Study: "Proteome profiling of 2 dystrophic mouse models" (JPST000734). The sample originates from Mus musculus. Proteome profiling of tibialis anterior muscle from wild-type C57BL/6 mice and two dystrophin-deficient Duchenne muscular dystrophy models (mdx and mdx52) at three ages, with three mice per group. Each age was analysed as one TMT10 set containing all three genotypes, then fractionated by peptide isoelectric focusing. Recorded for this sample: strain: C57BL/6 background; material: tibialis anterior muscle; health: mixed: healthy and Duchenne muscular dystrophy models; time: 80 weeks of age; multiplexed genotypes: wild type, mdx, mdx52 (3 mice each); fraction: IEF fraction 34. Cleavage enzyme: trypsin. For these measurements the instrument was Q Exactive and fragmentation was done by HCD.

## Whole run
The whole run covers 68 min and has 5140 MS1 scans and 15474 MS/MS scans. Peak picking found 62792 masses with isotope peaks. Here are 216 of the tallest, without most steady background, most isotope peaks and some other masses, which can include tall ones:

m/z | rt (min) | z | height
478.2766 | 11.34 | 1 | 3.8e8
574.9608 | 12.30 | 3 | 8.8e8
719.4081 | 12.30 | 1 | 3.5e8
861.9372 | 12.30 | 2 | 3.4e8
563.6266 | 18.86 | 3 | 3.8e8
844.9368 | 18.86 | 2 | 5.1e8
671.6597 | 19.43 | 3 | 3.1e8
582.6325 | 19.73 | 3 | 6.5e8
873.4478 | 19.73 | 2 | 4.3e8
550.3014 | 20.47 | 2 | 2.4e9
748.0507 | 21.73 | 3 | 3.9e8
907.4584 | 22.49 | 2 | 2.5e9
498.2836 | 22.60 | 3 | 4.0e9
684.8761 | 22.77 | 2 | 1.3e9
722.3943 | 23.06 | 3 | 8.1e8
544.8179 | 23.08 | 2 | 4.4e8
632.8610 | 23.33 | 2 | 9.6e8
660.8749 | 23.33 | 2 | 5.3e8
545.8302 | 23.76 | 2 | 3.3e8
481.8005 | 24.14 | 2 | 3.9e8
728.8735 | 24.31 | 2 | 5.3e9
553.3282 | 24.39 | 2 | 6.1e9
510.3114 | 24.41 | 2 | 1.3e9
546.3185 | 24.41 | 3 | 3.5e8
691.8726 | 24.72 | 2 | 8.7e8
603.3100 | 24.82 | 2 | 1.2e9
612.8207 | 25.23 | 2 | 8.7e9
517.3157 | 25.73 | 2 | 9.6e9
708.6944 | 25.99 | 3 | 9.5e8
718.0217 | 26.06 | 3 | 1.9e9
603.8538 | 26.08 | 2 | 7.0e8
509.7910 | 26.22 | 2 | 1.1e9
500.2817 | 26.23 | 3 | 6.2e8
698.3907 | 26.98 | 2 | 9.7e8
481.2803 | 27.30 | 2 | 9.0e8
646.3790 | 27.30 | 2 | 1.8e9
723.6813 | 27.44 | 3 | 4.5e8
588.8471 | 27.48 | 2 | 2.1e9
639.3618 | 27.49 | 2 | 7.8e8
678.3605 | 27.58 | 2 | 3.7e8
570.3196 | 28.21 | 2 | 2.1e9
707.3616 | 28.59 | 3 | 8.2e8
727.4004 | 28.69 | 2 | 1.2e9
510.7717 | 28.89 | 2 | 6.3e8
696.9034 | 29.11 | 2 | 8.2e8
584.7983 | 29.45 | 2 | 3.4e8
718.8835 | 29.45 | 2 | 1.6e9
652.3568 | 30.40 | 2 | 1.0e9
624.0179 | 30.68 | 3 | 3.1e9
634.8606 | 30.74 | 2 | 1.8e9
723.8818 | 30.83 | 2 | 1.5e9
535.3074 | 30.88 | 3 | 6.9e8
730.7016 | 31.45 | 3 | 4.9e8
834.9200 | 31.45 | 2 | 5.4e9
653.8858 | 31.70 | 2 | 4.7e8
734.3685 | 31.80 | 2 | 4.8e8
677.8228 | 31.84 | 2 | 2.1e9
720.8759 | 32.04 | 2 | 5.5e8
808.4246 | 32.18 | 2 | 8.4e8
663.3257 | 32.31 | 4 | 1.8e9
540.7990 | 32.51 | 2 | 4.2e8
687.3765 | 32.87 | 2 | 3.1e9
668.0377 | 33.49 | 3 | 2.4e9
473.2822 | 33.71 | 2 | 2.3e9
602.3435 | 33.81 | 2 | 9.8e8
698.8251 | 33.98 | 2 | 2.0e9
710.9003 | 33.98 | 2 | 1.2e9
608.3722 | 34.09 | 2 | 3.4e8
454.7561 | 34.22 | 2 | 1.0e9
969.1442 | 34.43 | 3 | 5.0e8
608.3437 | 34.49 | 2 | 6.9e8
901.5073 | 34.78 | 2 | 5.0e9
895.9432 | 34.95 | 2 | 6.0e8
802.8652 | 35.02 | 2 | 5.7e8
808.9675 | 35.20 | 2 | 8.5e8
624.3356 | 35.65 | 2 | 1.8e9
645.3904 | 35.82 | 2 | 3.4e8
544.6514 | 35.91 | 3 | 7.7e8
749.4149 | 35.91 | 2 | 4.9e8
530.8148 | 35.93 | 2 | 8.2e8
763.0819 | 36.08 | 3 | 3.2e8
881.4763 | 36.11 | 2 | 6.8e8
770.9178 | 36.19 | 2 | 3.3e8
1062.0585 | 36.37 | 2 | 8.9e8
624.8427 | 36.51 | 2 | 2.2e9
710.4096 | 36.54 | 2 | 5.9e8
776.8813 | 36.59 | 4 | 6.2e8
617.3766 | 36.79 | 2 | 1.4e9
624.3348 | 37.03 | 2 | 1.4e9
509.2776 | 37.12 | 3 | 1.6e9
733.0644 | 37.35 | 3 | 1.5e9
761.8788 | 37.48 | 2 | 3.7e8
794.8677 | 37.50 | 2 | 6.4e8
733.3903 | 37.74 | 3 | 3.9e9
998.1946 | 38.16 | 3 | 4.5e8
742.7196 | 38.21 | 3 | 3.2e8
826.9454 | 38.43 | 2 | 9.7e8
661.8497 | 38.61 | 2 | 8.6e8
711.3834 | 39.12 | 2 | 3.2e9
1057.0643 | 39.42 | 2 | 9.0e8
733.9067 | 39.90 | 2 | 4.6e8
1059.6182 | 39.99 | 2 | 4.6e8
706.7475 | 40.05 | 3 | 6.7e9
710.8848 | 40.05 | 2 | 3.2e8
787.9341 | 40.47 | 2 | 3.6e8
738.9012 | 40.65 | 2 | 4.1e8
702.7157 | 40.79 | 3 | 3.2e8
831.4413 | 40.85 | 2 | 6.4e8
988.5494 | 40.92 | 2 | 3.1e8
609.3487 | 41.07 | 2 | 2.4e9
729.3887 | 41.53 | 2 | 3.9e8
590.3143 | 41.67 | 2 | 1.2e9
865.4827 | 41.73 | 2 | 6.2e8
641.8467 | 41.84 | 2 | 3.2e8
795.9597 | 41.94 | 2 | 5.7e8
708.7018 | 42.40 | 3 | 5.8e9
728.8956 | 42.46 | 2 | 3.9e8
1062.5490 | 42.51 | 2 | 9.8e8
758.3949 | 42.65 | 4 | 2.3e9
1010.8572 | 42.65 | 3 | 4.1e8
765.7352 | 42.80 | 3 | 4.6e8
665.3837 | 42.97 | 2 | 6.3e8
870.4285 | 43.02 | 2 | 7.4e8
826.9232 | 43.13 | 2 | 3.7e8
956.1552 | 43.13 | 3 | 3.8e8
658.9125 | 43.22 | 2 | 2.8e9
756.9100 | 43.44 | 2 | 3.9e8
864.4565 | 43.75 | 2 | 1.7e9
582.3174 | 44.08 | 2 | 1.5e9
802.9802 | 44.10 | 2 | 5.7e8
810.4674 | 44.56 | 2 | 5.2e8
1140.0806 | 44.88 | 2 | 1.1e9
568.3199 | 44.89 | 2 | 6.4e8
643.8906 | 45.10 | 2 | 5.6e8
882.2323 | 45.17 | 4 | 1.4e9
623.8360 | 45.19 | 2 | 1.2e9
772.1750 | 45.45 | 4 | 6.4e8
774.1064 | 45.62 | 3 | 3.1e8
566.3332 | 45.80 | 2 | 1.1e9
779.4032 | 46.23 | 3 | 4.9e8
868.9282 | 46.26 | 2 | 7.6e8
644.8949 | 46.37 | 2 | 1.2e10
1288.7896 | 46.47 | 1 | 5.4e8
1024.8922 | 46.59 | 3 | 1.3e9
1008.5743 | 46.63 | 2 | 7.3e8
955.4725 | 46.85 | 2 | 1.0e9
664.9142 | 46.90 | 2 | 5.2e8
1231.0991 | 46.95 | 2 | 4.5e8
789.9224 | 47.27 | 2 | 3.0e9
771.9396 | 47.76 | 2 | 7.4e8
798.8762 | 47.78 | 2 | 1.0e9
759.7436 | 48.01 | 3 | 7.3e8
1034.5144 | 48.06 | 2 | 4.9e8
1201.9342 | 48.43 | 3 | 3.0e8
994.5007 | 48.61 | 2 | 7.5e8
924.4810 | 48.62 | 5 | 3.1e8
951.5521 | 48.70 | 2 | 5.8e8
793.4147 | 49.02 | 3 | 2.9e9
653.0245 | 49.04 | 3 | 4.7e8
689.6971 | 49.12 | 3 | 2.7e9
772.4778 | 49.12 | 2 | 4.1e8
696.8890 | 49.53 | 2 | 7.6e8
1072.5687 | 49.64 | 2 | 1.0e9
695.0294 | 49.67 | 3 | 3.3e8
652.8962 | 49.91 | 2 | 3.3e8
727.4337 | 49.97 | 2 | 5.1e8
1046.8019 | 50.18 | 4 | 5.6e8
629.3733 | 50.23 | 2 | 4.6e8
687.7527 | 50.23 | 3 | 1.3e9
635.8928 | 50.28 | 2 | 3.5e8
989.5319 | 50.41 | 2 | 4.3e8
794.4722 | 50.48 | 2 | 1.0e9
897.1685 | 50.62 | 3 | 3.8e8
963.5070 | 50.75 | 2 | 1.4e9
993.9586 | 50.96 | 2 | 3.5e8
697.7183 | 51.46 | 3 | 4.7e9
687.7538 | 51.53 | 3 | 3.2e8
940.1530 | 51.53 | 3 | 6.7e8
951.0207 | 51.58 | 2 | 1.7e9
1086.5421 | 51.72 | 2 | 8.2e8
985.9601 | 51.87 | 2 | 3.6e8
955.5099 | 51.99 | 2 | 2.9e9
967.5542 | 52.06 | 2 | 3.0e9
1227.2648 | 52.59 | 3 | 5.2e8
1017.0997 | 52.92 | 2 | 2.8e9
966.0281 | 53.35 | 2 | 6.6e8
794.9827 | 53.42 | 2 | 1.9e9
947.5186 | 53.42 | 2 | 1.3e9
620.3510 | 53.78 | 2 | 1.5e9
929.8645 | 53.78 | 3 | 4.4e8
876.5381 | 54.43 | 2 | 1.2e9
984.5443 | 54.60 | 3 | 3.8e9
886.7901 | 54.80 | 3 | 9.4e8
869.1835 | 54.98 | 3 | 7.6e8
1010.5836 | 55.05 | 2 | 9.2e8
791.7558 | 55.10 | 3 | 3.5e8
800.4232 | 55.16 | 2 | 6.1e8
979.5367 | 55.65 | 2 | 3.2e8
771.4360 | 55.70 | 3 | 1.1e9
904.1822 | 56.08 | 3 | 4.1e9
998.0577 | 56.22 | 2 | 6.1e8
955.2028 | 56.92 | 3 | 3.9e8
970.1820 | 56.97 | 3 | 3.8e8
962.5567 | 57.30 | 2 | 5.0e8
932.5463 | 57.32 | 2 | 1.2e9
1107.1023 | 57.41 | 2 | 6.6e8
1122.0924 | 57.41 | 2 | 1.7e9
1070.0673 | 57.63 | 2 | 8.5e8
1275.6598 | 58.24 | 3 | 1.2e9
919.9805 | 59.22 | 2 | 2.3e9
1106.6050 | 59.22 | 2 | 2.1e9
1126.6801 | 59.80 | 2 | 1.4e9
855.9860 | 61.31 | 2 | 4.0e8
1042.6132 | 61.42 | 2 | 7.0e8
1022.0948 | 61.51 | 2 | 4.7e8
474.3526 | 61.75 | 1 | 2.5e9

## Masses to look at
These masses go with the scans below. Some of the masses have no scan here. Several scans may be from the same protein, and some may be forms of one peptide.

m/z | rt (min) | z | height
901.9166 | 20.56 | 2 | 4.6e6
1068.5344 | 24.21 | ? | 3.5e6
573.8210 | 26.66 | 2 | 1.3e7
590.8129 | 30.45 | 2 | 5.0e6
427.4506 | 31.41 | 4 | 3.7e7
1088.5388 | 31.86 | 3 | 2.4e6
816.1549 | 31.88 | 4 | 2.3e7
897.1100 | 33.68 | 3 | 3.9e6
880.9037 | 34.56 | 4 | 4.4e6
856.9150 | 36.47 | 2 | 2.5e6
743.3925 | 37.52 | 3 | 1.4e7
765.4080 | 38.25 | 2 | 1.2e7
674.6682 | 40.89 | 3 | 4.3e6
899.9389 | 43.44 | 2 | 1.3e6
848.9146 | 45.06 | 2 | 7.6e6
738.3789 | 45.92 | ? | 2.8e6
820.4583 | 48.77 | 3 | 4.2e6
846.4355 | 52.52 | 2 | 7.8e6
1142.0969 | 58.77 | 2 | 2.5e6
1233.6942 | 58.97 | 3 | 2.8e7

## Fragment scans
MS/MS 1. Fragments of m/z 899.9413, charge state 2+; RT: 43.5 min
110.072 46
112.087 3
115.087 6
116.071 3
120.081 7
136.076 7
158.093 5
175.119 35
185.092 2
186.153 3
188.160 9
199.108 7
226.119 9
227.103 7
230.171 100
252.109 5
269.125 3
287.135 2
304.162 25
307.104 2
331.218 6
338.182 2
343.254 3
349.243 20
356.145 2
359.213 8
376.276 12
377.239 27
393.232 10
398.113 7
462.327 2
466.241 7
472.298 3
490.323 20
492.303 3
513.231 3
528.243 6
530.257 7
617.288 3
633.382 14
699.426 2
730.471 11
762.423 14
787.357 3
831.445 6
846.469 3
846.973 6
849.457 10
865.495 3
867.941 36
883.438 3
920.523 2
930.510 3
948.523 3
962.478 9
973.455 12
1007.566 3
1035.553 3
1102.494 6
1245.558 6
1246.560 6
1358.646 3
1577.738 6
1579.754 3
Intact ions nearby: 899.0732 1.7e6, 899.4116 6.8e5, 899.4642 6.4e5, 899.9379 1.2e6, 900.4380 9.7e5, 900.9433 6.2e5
Putative peptide: (+229.16)-FLE(+14.02)ESVSM(+15.99)SPEER
ID confidence: 90%
Could also be: -
Peak annotations: 230.171 = cleaved tag, 867.941 = prec-CH4SO²⁺, 175.119 = y1, 377.239 = b1, 304.162 = y2, 490.323 = b2, 349.243 = a1, 633.382 = b3, 762.423 = b4, 973.455 = y9-CH4SO, 849.457 = b5, 530.257 = y4, 120.081 = Imm-F, 1246.560 = y11-CH4SO+i, 1245.558 = y11-CH4SO, 831.445 = b5-H2O, 1102.494 = y10-CH4SO, 158.093 = y1-NH3, 1035.553 = b7, 513.231 = y4-NH3, 617.288 = y5, 930.510 = b6-H2O, 112.087 = Imm-R-NH3, 1007.566 = a7, 1358.646 = y12-CH4SO, 948.523 = b6, 787.357 = y7-CH4SO, 356.145 = internal PEE, 287.135 = y2-NH3, 920.523 = a6, 462.327 = a2

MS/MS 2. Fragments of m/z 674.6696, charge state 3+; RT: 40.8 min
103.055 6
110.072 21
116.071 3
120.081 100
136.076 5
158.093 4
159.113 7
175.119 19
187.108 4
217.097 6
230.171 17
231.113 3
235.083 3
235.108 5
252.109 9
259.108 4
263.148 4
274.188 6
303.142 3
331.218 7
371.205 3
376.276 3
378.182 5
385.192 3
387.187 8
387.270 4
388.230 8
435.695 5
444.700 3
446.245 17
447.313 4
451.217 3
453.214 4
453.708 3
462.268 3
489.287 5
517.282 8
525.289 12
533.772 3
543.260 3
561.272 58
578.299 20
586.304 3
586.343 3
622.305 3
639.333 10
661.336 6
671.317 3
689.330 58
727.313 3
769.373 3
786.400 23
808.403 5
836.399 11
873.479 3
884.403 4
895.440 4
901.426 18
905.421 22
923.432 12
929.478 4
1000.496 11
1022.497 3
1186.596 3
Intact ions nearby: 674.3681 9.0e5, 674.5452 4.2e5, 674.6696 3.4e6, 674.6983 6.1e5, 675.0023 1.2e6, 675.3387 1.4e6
Putative peptide: (+229.16)-TDDQFSVVDFNHNVR
ID confidence: 99%
Could also be: -
Peak annotations: 120.081 = Imm-F, 561.272 = b3, 689.330 = b4, 786.400 = y6, 905.421 = b6-H2O, 110.072 = Imm-H, 175.119 = y1, 901.426 = y7, 230.171 = cleaved tag, 446.245 = b2, 923.432 = b6, 525.289 = y4, 1000.496 = y8, 836.399 = b5, 639.333 = y5, 252.109 = internal NH, 388.230 = y3, 159.113 = internal SV-CO, 331.218 = b1, 661.336 = a4, 217.097 = internal FS-H2O, 274.188 = y2, 235.108 = internal FS, 808.403 = a5, 263.148 = y4²⁺, 895.440 = a6, 158.093 = y1-NH3, 187.108 = internal SV, 884.403 = y7-NH3, 622.305 = y5-NH3, 385.192 = y6-NH3²⁺, 371.205 = y3-NH3, 543.260 = b3-H2O, 671.317 = b4-H2O, 451.217 = y7²⁺, 769.373 = y6-NH3, 1022.497 = b7, 1186.596 = y10

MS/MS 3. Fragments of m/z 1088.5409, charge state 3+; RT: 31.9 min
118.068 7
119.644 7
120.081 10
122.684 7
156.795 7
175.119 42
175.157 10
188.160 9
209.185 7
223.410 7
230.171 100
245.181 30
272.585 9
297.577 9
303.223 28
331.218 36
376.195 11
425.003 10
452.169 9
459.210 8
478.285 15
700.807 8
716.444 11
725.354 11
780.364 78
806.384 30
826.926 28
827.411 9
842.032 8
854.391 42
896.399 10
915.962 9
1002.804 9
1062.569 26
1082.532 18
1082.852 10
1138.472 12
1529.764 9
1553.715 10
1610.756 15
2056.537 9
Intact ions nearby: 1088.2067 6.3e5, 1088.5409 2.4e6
Putative peptide: (+229.16)-TFC(+57.02)SEPEK(+229.16)VDK(+229.16)DNEDFQESNR selected as M+2
ID confidence: 90%
Could also be: -
Peak annotations: 230.171 = cleaved tag, 780.364 = y6, 175.119 = y1, 854.391 = b5, 331.218 = b1, 303.223 = a1, 1062.569 = b12²⁺, 478.285 = b2, 1610.756 = y11, 1138.472 = y9, 376.195 = y3, 725.354 = b4, 120.081 = Imm-F

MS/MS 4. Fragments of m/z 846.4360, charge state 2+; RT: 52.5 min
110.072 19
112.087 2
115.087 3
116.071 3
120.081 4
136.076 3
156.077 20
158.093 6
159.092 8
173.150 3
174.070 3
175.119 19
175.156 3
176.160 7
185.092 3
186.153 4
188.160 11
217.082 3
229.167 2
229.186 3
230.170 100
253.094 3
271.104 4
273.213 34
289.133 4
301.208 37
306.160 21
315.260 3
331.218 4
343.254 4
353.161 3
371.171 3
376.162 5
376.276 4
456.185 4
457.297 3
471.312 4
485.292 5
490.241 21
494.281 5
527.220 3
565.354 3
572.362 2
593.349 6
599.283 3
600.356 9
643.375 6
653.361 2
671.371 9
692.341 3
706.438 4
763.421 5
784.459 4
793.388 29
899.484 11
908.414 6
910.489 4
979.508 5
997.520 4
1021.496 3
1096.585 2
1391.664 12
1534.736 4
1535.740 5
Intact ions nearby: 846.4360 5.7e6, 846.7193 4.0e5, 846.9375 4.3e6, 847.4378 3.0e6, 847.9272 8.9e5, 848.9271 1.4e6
Putative peptide: (+229.16)-APSWIDTGLSEMR
ID confidence: 99%
Could also be: -
Peak annotations: 230.170 = cleaved tag, 301.208 = b1, 273.213 = a1, 793.388 = y7, 306.160 = y2, 175.119 = y1, 1391.664 = y12, 899.484 = b6, 671.371 = b4, 159.092 = Imm-W, 158.093 = y1-NH3, 643.375 = a4, 908.414 = y8, 485.292 = b3, 289.133 = y2-NH3, 784.459 = b5, 353.161 = internal PSW-H2O, 599.283 = internal PSWID, 692.341 = y6, 1021.496 = y9, 371.171 = internal PSW, 457.297 = a3, 112.087 = Imm-R-NH3, 653.361 = b4-H2O
Likely also present: (+229.16)-LQEYFSVAAGAGDH (2+), giving 156.077 = y1, 271.104 = y2, 456.185 = y5, 471.312 = b2, 527.220 = y6, 600.356 = b3, 763.421 = b4, 910.489 = b5, 997.520 = b6, 1096.585 = b7

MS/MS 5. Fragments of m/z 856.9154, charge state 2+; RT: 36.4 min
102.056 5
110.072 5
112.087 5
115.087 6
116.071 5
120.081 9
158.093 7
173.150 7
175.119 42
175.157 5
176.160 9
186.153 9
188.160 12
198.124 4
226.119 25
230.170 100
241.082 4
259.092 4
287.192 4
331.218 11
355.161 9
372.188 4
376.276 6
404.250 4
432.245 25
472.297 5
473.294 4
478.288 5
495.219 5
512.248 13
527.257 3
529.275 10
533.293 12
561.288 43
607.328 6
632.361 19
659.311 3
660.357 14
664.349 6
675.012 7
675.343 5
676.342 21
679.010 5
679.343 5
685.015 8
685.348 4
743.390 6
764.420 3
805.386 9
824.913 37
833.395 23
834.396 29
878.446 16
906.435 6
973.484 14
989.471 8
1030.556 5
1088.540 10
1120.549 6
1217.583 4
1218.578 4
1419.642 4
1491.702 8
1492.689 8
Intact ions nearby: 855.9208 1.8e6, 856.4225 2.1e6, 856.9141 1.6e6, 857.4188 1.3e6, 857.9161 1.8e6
Putative peptide: (+229.16)-W(+15.99)EVM(+15.99)TEFPQER
ID confidence: 90%
Could also be: -
Peak annotations: 230.170 = cleaved tag, 561.288 = b2, 175.119 = y1, 824.913 = prec-CH4SO²⁺, 432.245 = b1, 676.342 = y5, 632.361 = a3, 973.484 = b6-CH4SO, 660.357 = b3, 512.248 = y4-NH3, 533.293 = a2, 529.275 = y4, 1088.540 = y9-CH4SO, 355.161 = internal PQE, 120.081 = Imm-F, 805.386 = y6, 989.471 = y8-CH4SO, 158.093 = y1-NH3, 906.435 = y7, 743.390 = b4-CH4SO, 1120.549 = b7-CH4SO, 112.087 = Imm-R-NH3, 102.056 = Imm-E, 404.250 = a1, 1218.578 = y10-CH4SO+i, 1217.583 = y10-CH4SO, 659.311 = y5-NH3

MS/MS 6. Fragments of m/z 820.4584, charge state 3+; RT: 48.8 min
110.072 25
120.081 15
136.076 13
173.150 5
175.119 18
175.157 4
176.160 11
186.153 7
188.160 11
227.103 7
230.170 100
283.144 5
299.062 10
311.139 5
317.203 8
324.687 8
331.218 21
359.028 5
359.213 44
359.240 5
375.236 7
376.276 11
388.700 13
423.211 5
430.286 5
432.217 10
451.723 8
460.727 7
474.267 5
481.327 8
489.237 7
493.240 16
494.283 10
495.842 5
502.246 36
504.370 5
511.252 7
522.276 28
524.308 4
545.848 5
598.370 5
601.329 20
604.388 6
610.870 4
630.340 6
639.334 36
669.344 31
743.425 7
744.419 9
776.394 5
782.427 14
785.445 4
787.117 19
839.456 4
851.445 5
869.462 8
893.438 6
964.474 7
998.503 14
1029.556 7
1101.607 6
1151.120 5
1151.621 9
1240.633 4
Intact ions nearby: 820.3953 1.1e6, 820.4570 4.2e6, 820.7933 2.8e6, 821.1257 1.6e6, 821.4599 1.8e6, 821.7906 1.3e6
Putative peptide: (+229.16)-EYFLSEIEEEK(+229.16)K(+100.02)K(+229.16)
ID confidence: 90%
Could also be: -
Peak annotations: 230.170 = cleaved tag, 359.213 = b1, 669.344 = b3, 522.276 = b2, 331.218 = a1, 120.081 = Imm-F, 782.427 = b4, 998.503 = b6, 136.076 = Imm-Y, 376.276 = y1, 494.283 = a2, 481.327 = y3²⁺, 869.462 = b5, 511.252 = internal YFLS, 604.388 = y2, 851.445 = b5-H2O, 545.848 = y4²⁺, 1240.633 = b8

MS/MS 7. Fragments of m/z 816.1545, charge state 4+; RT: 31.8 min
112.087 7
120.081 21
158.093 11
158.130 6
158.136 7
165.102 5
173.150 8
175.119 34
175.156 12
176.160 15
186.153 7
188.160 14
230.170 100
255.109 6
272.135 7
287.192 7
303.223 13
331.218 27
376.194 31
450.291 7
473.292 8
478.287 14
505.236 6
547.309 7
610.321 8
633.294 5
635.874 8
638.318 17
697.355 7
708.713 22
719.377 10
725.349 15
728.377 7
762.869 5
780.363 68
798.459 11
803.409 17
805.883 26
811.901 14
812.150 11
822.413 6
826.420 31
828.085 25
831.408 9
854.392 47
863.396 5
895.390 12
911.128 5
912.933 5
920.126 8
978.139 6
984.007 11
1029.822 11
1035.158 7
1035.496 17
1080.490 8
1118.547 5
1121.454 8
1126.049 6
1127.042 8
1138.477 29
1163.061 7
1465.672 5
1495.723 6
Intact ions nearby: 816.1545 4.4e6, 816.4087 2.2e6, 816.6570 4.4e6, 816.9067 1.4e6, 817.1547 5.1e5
Putative peptide: (+229.16)-TFC(+57.02)SEPEK(+229.16)VDK(+229.16)DNEDFQESNR
ID confidence: 99%
Could also be: -
Peak annotations: 230.170 = cleaved tag, 780.363 = y6, 854.392 = b5, 175.119 = y1, 376.194 = y3, 826.420 = b10²⁺, 1138.477 = y9, 331.218 = b1, 805.883 = y11²⁺, 828.085 = b15³⁺, 708.713 = b12³⁺, 120.081 = Imm-F, 638.318 = b3, 803.409 = y16³⁺, 725.349 = b4, 811.901 = prec-NH3⁴⁺, 478.287 = b2, 303.223 = a1, 895.390 = y7, 158.093 = y1-NH3, 812.150 = prec-NH3⁴⁺+i, 798.459 = internal PEK(+229.16)VD, 719.377 = b8²⁺, 1080.490 = b7, 1121.454 = y9-NH3, 610.321 = a3, 473.292 = internal DK(+229.16), 450.291 = a2, 112.087 = Imm-R-NH3, 697.355 = a4, 272.135 = y2-NH3, 505.236 = y4, 633.294 = y5, 912.933 = y13²⁺, 863.396 = y12²⁺

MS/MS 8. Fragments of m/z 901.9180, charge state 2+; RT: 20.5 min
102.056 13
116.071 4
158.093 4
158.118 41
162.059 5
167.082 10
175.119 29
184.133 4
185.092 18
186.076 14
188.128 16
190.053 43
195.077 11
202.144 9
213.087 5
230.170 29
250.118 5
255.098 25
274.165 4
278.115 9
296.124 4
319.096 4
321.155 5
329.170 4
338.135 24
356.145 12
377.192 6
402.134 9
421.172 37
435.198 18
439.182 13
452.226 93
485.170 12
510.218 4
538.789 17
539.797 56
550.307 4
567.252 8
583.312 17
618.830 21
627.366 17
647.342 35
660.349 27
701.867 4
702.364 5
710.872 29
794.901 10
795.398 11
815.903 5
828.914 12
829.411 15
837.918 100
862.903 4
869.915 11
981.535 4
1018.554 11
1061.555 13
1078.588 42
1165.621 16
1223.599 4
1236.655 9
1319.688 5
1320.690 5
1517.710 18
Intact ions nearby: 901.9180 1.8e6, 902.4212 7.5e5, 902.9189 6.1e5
Putative peptide: (+42.01)-M(+15.99)ETM(+15.99)ASPGK(+229.16)DNYR
ID confidence: 99%
Could also be: -
Peak annotations: 452.226 = y3, 539.797 = y7²⁺, 190.053 = b1, 1078.588 = y7, 175.119 = y1, 230.170 = cleaved tag, 255.098 = b2-CH4SO, 618.830 = y9²⁺, 435.198 = y3-NH3, 583.312 = y8²⁺, 627.366 = internal PGK(+229.16)D, 1165.621 = y8, 1061.555 = y7-NH3, 102.056 = Imm-E, 356.145 = b3-CH4SO, 869.915 = prec-CH4SO²⁺, 1236.655 = y9, 402.134 = b3-H2O, 567.252 = y4, 1320.690 = y10-CH4SO+i, 162.059 = a1, 1319.688 = y10-CH4SO, 321.155 = y2-NH3, 319.096 = b2, 981.535 = y6, 158.093 = y1-NH3

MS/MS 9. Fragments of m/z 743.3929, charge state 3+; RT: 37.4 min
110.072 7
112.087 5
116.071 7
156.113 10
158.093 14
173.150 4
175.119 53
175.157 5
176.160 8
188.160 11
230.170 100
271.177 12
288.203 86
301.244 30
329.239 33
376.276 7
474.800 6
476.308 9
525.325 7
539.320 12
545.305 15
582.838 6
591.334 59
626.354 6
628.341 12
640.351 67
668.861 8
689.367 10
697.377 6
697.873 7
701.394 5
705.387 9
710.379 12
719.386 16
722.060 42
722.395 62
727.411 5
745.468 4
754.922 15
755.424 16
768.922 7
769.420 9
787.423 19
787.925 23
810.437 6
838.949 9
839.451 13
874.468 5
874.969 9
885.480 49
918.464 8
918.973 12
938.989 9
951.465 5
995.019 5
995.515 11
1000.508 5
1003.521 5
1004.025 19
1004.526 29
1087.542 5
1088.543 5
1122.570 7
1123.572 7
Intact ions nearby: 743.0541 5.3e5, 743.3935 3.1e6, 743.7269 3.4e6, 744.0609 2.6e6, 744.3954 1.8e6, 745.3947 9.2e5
Putative peptide: (+229.16)-VFDK(+229.16)ESN(+0.98)GTVM(+15.99)GAELR
ID confidence: 98%
Could also be: -
Peak annotations: 230.170 = cleaved tag, 288.203 = y2, 640.351 = b7²⁺, 722.395 = prec-CH4SO³⁺+i, 591.334 = b3, 175.119 = y1, 885.480 = y9-CH4SO, 722.060 = prec-CH4SO³⁺, 329.239 = b1, 301.244 = a1, 719.386 = b9²⁺, 545.305 = y5, 158.093 = y1-NH3, 710.379 = b9-H2O²⁺, 271.177 = y2-NH3, 628.341 = y6-CH4SO, 539.320 = b5²⁺, 689.367 = internal DK(+229.16)ES, 769.420 = b10²⁺+i, 476.308 = b2, 668.861 = b8²⁺, 768.922 = b10²⁺, 582.838 = b6²⁺, 474.800 = b4²⁺, 1088.543 = y11-CH4SO+i, 1087.542 = y11-CH4SO, 112.087 = Imm-R-NH3, 1000.508 = y10-CH4SO, 727.411 = y7-CH4SO

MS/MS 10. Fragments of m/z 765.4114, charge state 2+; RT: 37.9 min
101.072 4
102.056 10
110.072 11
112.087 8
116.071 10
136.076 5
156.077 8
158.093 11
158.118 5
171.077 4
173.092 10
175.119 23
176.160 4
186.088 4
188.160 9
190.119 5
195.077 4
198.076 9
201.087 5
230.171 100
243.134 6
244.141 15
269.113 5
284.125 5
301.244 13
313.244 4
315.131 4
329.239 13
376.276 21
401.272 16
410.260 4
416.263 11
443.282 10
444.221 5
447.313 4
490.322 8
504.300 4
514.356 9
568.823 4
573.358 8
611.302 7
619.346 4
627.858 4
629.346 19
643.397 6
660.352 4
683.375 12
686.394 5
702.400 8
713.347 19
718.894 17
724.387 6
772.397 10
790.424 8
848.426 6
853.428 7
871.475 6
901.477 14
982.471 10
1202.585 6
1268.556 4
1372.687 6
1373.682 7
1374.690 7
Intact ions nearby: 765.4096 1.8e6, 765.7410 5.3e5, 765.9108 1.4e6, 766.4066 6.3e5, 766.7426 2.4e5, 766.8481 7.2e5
Putative peptide: (+229.16)-VNADE(+14.02)VGGEALGR
ID confidence: 90%
Could also be: -
Peak annotations: 230.171 = cleaved tag, 175.119 = y1, 629.346 = b4, 901.477 = y9, 329.239 = b1, 301.244 = a1, 416.263 = y4, 158.093 = y1-NH3, 102.056 = Imm-E, 443.282 = b2, 112.087 = Imm-R-NH3, 871.475 = b6, 315.131 = internal GGEA

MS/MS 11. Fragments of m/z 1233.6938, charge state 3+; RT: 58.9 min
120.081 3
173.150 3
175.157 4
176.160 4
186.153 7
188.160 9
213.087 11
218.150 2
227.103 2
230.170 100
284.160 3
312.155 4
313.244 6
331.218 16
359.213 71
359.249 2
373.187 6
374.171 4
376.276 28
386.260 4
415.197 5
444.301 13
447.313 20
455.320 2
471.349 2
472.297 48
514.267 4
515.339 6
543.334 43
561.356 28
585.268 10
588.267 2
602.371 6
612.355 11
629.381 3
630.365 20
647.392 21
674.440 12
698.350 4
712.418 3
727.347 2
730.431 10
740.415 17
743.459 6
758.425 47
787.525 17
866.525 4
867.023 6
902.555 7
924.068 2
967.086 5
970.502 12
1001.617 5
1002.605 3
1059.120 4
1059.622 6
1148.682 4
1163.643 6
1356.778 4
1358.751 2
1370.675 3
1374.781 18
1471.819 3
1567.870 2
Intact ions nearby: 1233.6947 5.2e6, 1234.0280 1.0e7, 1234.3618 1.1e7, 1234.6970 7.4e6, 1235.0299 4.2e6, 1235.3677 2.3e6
Putative peptide: (+229.16)-ELASQPDVD(-18.01)GFLVGGASLK(+229.16)PEFVDIINAK(+229.16)
ID confidence: 80%
Could also be: -
Peak annotations: 230.170 = cleaved tag, 359.213 = b1, 472.297 = b2, 758.425 = b5, 543.334 = b3, 561.356 = y3, 376.276 = y1, 630.365 = b4, 447.313 = y2, 1374.781 = y10, 787.525 = y5, 740.415 = b5-H2O, 331.218 = a1, 444.301 = a2, 674.440 = y4, 970.502 = b7, 612.355 = b4-H2O, 213.087 = internal PD, 730.431 = a5, 902.555 = y6, 602.371 = a4, 1059.622 = y16²⁺+i, 867.023 = y11²⁺+i, 515.339 = a3, 415.197 = internal D(-18.01)GFL, 1001.617 = y7, 866.525 = y11²⁺, 312.155 = internal PDV, 1059.120 = y16²⁺, 1356.778 = y10-H2O, 374.171 = internal PEF, 1148.682 = y8, 1370.675 = b11, 120.081 = Imm-F, 471.349 = internal LK(+229.16), 227.103 = internal PE, 359.249 = y1-NH3, 455.320 = internal K(+229.16)P, 588.267 = internal PEFVD

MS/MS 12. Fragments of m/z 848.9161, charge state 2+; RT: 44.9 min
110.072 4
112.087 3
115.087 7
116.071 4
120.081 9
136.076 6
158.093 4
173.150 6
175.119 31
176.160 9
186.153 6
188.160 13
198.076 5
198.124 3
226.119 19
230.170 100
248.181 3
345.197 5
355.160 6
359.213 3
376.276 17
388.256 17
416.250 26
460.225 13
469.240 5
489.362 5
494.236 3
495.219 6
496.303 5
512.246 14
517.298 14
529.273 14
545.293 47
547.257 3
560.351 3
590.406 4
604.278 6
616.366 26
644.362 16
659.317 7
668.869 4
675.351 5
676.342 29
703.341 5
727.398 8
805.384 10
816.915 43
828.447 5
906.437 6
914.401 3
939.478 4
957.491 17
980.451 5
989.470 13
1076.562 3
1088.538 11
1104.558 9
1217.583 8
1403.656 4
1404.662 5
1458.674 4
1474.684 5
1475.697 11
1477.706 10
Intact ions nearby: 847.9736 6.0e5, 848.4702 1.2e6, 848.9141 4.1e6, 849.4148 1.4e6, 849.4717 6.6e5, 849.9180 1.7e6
Relative to scan 5, the neutral mass is about 16.00 Da lighter. Recurring here: scan 5's y1, y4, y5, y6 and y7. Shifted by that mass: scan 5's b1 to 416.250, b2 to 545.293, b3 to 644.362.
Putative peptide: (+229.16)-WEVM(+15.99)TEFPQER
ID confidence: 99%
Could also be: -
Peak annotations: 230.170 = cleaved tag, 545.293 = b2, 816.915 = prec-CH4SO²⁺, 175.119 = y1, 676.342 = y5, 416.250 = b1, 616.366 = a3, 388.256 = a1, 957.491 = b6-CH4SO, 644.362 = b3, 529.273 = y4, 517.298 = a2, 512.246 = y4-NH3, 989.470 = y8-CH4SO, 1088.538 = y9-CH4SO, 805.384 = y6, 120.081 = Imm-F, 1104.558 = b7-CH4SO, 727.398 = b4-CH4SO, 1217.583 = y10-CH4SO, 659.317 = y5-NH3, 355.160 = internal PQE, 906.437 = y7, 828.447 = b5-CH4SO, 158.093 = y1-NH3, 112.087 = Imm-R-NH3

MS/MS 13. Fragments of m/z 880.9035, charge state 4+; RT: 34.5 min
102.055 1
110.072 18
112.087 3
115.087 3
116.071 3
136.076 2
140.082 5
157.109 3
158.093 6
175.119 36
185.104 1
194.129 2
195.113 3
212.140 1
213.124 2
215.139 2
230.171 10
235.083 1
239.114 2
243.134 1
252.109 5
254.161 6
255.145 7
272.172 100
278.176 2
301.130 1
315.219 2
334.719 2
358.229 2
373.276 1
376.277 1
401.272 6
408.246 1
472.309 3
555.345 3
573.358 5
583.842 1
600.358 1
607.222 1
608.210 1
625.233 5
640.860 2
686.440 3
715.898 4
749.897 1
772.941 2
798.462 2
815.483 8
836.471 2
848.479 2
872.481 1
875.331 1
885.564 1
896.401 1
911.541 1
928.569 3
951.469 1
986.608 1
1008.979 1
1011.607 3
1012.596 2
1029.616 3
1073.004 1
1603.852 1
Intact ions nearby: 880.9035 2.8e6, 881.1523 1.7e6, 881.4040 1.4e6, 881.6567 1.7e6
Putative peptide: no confident match

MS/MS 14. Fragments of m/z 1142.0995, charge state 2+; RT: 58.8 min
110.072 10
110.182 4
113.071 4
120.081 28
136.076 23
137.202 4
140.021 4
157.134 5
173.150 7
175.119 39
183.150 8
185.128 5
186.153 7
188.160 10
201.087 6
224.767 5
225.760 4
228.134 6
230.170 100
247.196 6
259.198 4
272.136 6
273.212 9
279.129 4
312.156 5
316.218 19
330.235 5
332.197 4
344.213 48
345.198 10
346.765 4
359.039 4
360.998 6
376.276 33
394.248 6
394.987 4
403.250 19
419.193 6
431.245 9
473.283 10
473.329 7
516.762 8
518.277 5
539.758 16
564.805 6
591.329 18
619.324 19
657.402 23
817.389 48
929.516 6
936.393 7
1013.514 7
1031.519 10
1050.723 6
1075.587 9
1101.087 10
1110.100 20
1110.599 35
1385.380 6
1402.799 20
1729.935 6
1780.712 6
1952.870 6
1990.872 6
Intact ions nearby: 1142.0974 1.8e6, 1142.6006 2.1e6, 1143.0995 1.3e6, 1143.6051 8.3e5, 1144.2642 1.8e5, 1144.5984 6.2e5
Putative peptide: (+229.16)-NSSTM(+15.99)DLTLFAAEAIALNR
ID confidence: 99%
Could also be: -
Peak annotations: 230.170 = cleaved tag, 344.213 = b1, 817.389 = b6-CH4SO, 175.119 = y1, 1110.599 = prec-CH4SO²⁺+i, 120.081 = Imm-F, 657.402 = y6, 1110.100 = prec-CH4SO²⁺, 1402.799 = y13, 316.218 = a1, 403.250 = a2, 619.324 = b4, 591.329 = a4, 1031.519 = b8-CH4SO, 473.283 = y4, 431.245 = b2, 1075.587 = y10, 272.136 = y2-NH3, 419.193 = internal FAAE, 518.277 = b3, 332.197 = internal LFA

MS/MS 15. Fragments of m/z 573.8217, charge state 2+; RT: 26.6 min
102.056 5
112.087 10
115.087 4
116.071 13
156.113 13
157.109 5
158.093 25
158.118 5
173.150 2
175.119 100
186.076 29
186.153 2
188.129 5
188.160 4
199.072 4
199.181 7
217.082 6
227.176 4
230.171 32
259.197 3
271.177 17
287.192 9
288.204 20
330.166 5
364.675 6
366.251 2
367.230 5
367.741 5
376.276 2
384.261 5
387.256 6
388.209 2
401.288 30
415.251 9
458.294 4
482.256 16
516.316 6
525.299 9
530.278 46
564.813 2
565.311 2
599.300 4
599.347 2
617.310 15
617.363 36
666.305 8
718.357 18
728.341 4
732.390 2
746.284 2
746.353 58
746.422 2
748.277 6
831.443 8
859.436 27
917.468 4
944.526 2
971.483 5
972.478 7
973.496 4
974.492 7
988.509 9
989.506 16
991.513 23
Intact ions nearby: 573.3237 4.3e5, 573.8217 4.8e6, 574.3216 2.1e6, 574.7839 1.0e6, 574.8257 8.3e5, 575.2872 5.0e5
Putative peptide: (+229.16)-GQDSELLR
ID confidence: 99%
Could also be: -
Peak annotations: 175.119 = y1, 746.353 = b5, 530.278 = b3, 617.363 = y5, 230.171 = cleaved tag, 401.288 = y3, 859.436 = b6, 158.093 = y1-NH3, 288.204 = y2, 718.357 = a5, 271.177 = y2-NH3, 617.310 = b4, 112.087 = Imm-R-NH3, 287.192 = b1, 415.251 = b2, 831.443 = a6, 199.181 = internal LL-CO, 387.256 = a2, 217.082 = internal SE, 102.056 = Imm-E, 384.261 = y3-NH3, 157.109 = y1-H2O, 330.166 = internal SEL, 599.300 = b4-H2O, 199.072 = internal SE-H2O, 227.176 = internal LL, 728.341 = b5-H2O, 259.197 = a1, 599.347 = y5-H2O, 565.311 = prec-NH3²⁺, 732.390 = y6, 564.813 = prec-H2O²⁺

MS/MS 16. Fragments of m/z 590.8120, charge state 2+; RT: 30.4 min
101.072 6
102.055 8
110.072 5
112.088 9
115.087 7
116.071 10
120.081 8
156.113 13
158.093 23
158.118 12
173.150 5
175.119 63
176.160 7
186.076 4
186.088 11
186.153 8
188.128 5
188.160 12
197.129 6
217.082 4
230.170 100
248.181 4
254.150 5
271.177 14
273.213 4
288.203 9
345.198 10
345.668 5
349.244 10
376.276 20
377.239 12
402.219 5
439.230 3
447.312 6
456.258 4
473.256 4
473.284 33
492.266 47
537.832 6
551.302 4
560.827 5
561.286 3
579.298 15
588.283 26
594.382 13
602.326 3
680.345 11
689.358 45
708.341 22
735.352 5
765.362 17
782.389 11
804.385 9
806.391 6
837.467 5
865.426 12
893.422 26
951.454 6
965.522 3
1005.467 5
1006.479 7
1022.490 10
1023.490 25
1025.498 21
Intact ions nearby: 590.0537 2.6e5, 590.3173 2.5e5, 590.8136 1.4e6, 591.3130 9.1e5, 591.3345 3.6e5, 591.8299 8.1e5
Putative peptide: (+229.16)-FDSEGQLR
ID confidence: 99%
Could also be: -
Peak annotations: 230.170 = cleaved tag, 175.119 = y1, 492.266 = b2, 689.358 = y6, 473.284 = y4, 893.422 = b6, 158.093 = y1-NH3, 708.341 = b4, 765.362 = b5, 579.298 = b3, 271.177 = y2-NH3, 377.239 = b1, 865.426 = a6, 680.345 = a4, 186.088 = internal GQ, 349.244 = a1, 112.088 = Imm-R-NH3, 288.203 = y2, 804.385 = y7, 102.055 = Imm-E, 120.081 = Imm-F, 101.072 = Imm-Q, 217.082 = internal SE, 456.258 = y4-NH3, 551.302 = a3, 602.326 = y5, 561.286 = b3-H2O

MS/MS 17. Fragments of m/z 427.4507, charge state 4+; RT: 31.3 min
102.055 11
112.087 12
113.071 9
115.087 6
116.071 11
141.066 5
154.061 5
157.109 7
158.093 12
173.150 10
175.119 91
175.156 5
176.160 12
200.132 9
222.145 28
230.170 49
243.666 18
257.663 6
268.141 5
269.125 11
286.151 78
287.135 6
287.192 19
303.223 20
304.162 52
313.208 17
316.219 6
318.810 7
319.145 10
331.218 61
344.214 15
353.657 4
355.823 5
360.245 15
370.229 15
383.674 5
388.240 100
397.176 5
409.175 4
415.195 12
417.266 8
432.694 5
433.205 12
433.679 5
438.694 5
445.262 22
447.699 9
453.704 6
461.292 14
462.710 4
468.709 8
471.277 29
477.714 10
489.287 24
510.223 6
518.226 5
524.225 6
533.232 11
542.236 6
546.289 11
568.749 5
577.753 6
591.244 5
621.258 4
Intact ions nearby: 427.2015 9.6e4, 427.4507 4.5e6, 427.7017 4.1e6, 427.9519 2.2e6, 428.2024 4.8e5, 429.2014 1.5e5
Putative peptide: none found

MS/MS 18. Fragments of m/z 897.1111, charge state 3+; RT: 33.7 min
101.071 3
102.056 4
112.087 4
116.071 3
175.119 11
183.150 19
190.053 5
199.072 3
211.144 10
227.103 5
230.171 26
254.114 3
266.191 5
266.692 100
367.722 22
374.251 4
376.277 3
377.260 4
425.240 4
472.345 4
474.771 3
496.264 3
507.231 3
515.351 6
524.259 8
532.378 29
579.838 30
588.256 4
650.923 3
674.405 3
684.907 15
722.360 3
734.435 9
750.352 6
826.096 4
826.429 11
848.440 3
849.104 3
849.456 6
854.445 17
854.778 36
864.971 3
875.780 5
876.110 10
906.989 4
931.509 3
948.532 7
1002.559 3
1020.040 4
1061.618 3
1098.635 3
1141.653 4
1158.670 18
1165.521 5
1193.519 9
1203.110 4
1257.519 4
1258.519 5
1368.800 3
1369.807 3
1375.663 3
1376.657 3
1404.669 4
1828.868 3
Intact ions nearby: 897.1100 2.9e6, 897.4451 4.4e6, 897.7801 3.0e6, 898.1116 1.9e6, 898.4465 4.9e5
Putative peptide: (+42.01)-M(+15.99)QNRPEM(+15.99)GSSEPLPIVDSDK(+229.16)R
ID confidence: 99%
Could also be: -
Peak annotations: 266.692 = y2²⁺, 579.838 = y8²⁺, 532.378 = y2, 230.171 = cleaved tag, 367.722 = y4²⁺, 183.150 = internal PL-CO, 1158.670 = y8, 684.907 = y10²⁺, 175.119 = y1, 211.144 = internal PL, 876.110 = prec-CH4SO³⁺+i, 734.435 = y4, 524.259 = b4-CH4SO, 948.532 = y6, 750.352 = b6-CH4SO, 515.351 = y2-NH3, 849.456 = y5, 1258.519 = b11-CH4SO+i, 190.053 = b1, 875.780 = prec-CH4SO³⁺, 227.103 = internal PE, 1257.519 = b11-CH4SO, 425.240 = y5²⁺, 588.256 = b4, 112.087 = Imm-R-NH3, 102.056 = Imm-E, 1141.653 = y8-NH3, 1369.807 = y10+i, 474.771 = y6²⁺, 1368.800 = y10, 496.264 = internal QNRP, 864.971 = y14²⁺, 254.114 = b2-CH4SO, 101.071 = Imm-Q, 931.509 = y6-NH3, 1061.618 = y7

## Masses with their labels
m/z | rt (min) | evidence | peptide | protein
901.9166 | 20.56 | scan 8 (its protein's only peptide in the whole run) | (+42.01)-M(+15.99)ETM(+15.99)ASPGK(+229.16)DNYR | Kpna6 (rests on one peptide)
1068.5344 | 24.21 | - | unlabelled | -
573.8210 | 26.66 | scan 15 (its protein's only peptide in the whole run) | (+229.16)-GQDSELLR | Plcd4 (rests on one peptide)
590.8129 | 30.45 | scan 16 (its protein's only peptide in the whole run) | (+229.16)-FDSEGQLR | Pck2 (rests on one peptide)
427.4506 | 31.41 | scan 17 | unlabelled | -
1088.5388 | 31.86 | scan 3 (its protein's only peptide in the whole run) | (+229.16)-TFC(+57.02)SEPEK(+229.16)VDK(+229.16)DNEDFQESNR selected as M+2 | Cp (rests on one peptide)
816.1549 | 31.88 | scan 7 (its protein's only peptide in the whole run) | (+229.16)-TFC(+57.02)SEPEK(+229.16)VDK(+229.16)DNEDFQESNR | Cp (rests on one peptide)
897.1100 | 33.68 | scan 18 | (+42.01)-M(+15.99)QNRPEM(+15.99)GSSEPLPIVDSDK(+229.16)R | Mknk1
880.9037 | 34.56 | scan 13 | unlabelled | -
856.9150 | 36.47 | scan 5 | (+229.16)-W(+15.99)EVM(+15.99)TEFPQER | Klhl41
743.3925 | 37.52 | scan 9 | (+229.16)-VFDK(+229.16)ESN(+0.98)GTVM(+15.99)GAELR | Myl4
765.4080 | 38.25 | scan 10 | (+229.16)-VNADE(+14.02)VGGEALGR | a variant or close relative of Hbb-b1
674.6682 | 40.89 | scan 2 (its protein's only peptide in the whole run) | (+229.16)-TDDQFSVVDFNHNVR | Itih2 (rests on one peptide)
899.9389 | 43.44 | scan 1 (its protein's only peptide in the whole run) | (+229.16)-FLE(+14.02)ESVSM(+15.99)SPEER | Uchl3 (or a close relative) (rests on one peptide)
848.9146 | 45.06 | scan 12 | (+229.16)-WEVM(+15.99)TEFPQER | Klhl41
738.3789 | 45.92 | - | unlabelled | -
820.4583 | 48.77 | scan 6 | (+229.16)-EYFLSEIEEEK(+229.16)K(+100.02)K(+229.16) | Klhl41
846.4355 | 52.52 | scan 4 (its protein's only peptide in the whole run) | (+229.16)-APSWIDTGLSEMR | Cryab (rests on one peptide)
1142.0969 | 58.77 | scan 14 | (+229.16)-NSSTM(+15.99)DLTLFAAEAIALNR | Mknk1
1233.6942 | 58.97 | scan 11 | (+229.16)-ELASQPDVD(-18.01)GFLVGGASLK(+229.16)PEFVDIINAK(+229.16) (uncertain) | Tpi1, if the peptide is right

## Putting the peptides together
- Scans 5, 6 and 12: 2 peptides of Kelch-like protein 41 (Klhl41, A2AUC9). These scans cover residues 60-72 and 522-532 of its 606 residues.
- Scans 14 and 18: 2 peptides of non-specific serine/threonine protein kinase (Mknk1, Q3U1I8). These scans cover residues 1-21 and 345-363 of its 421 residues.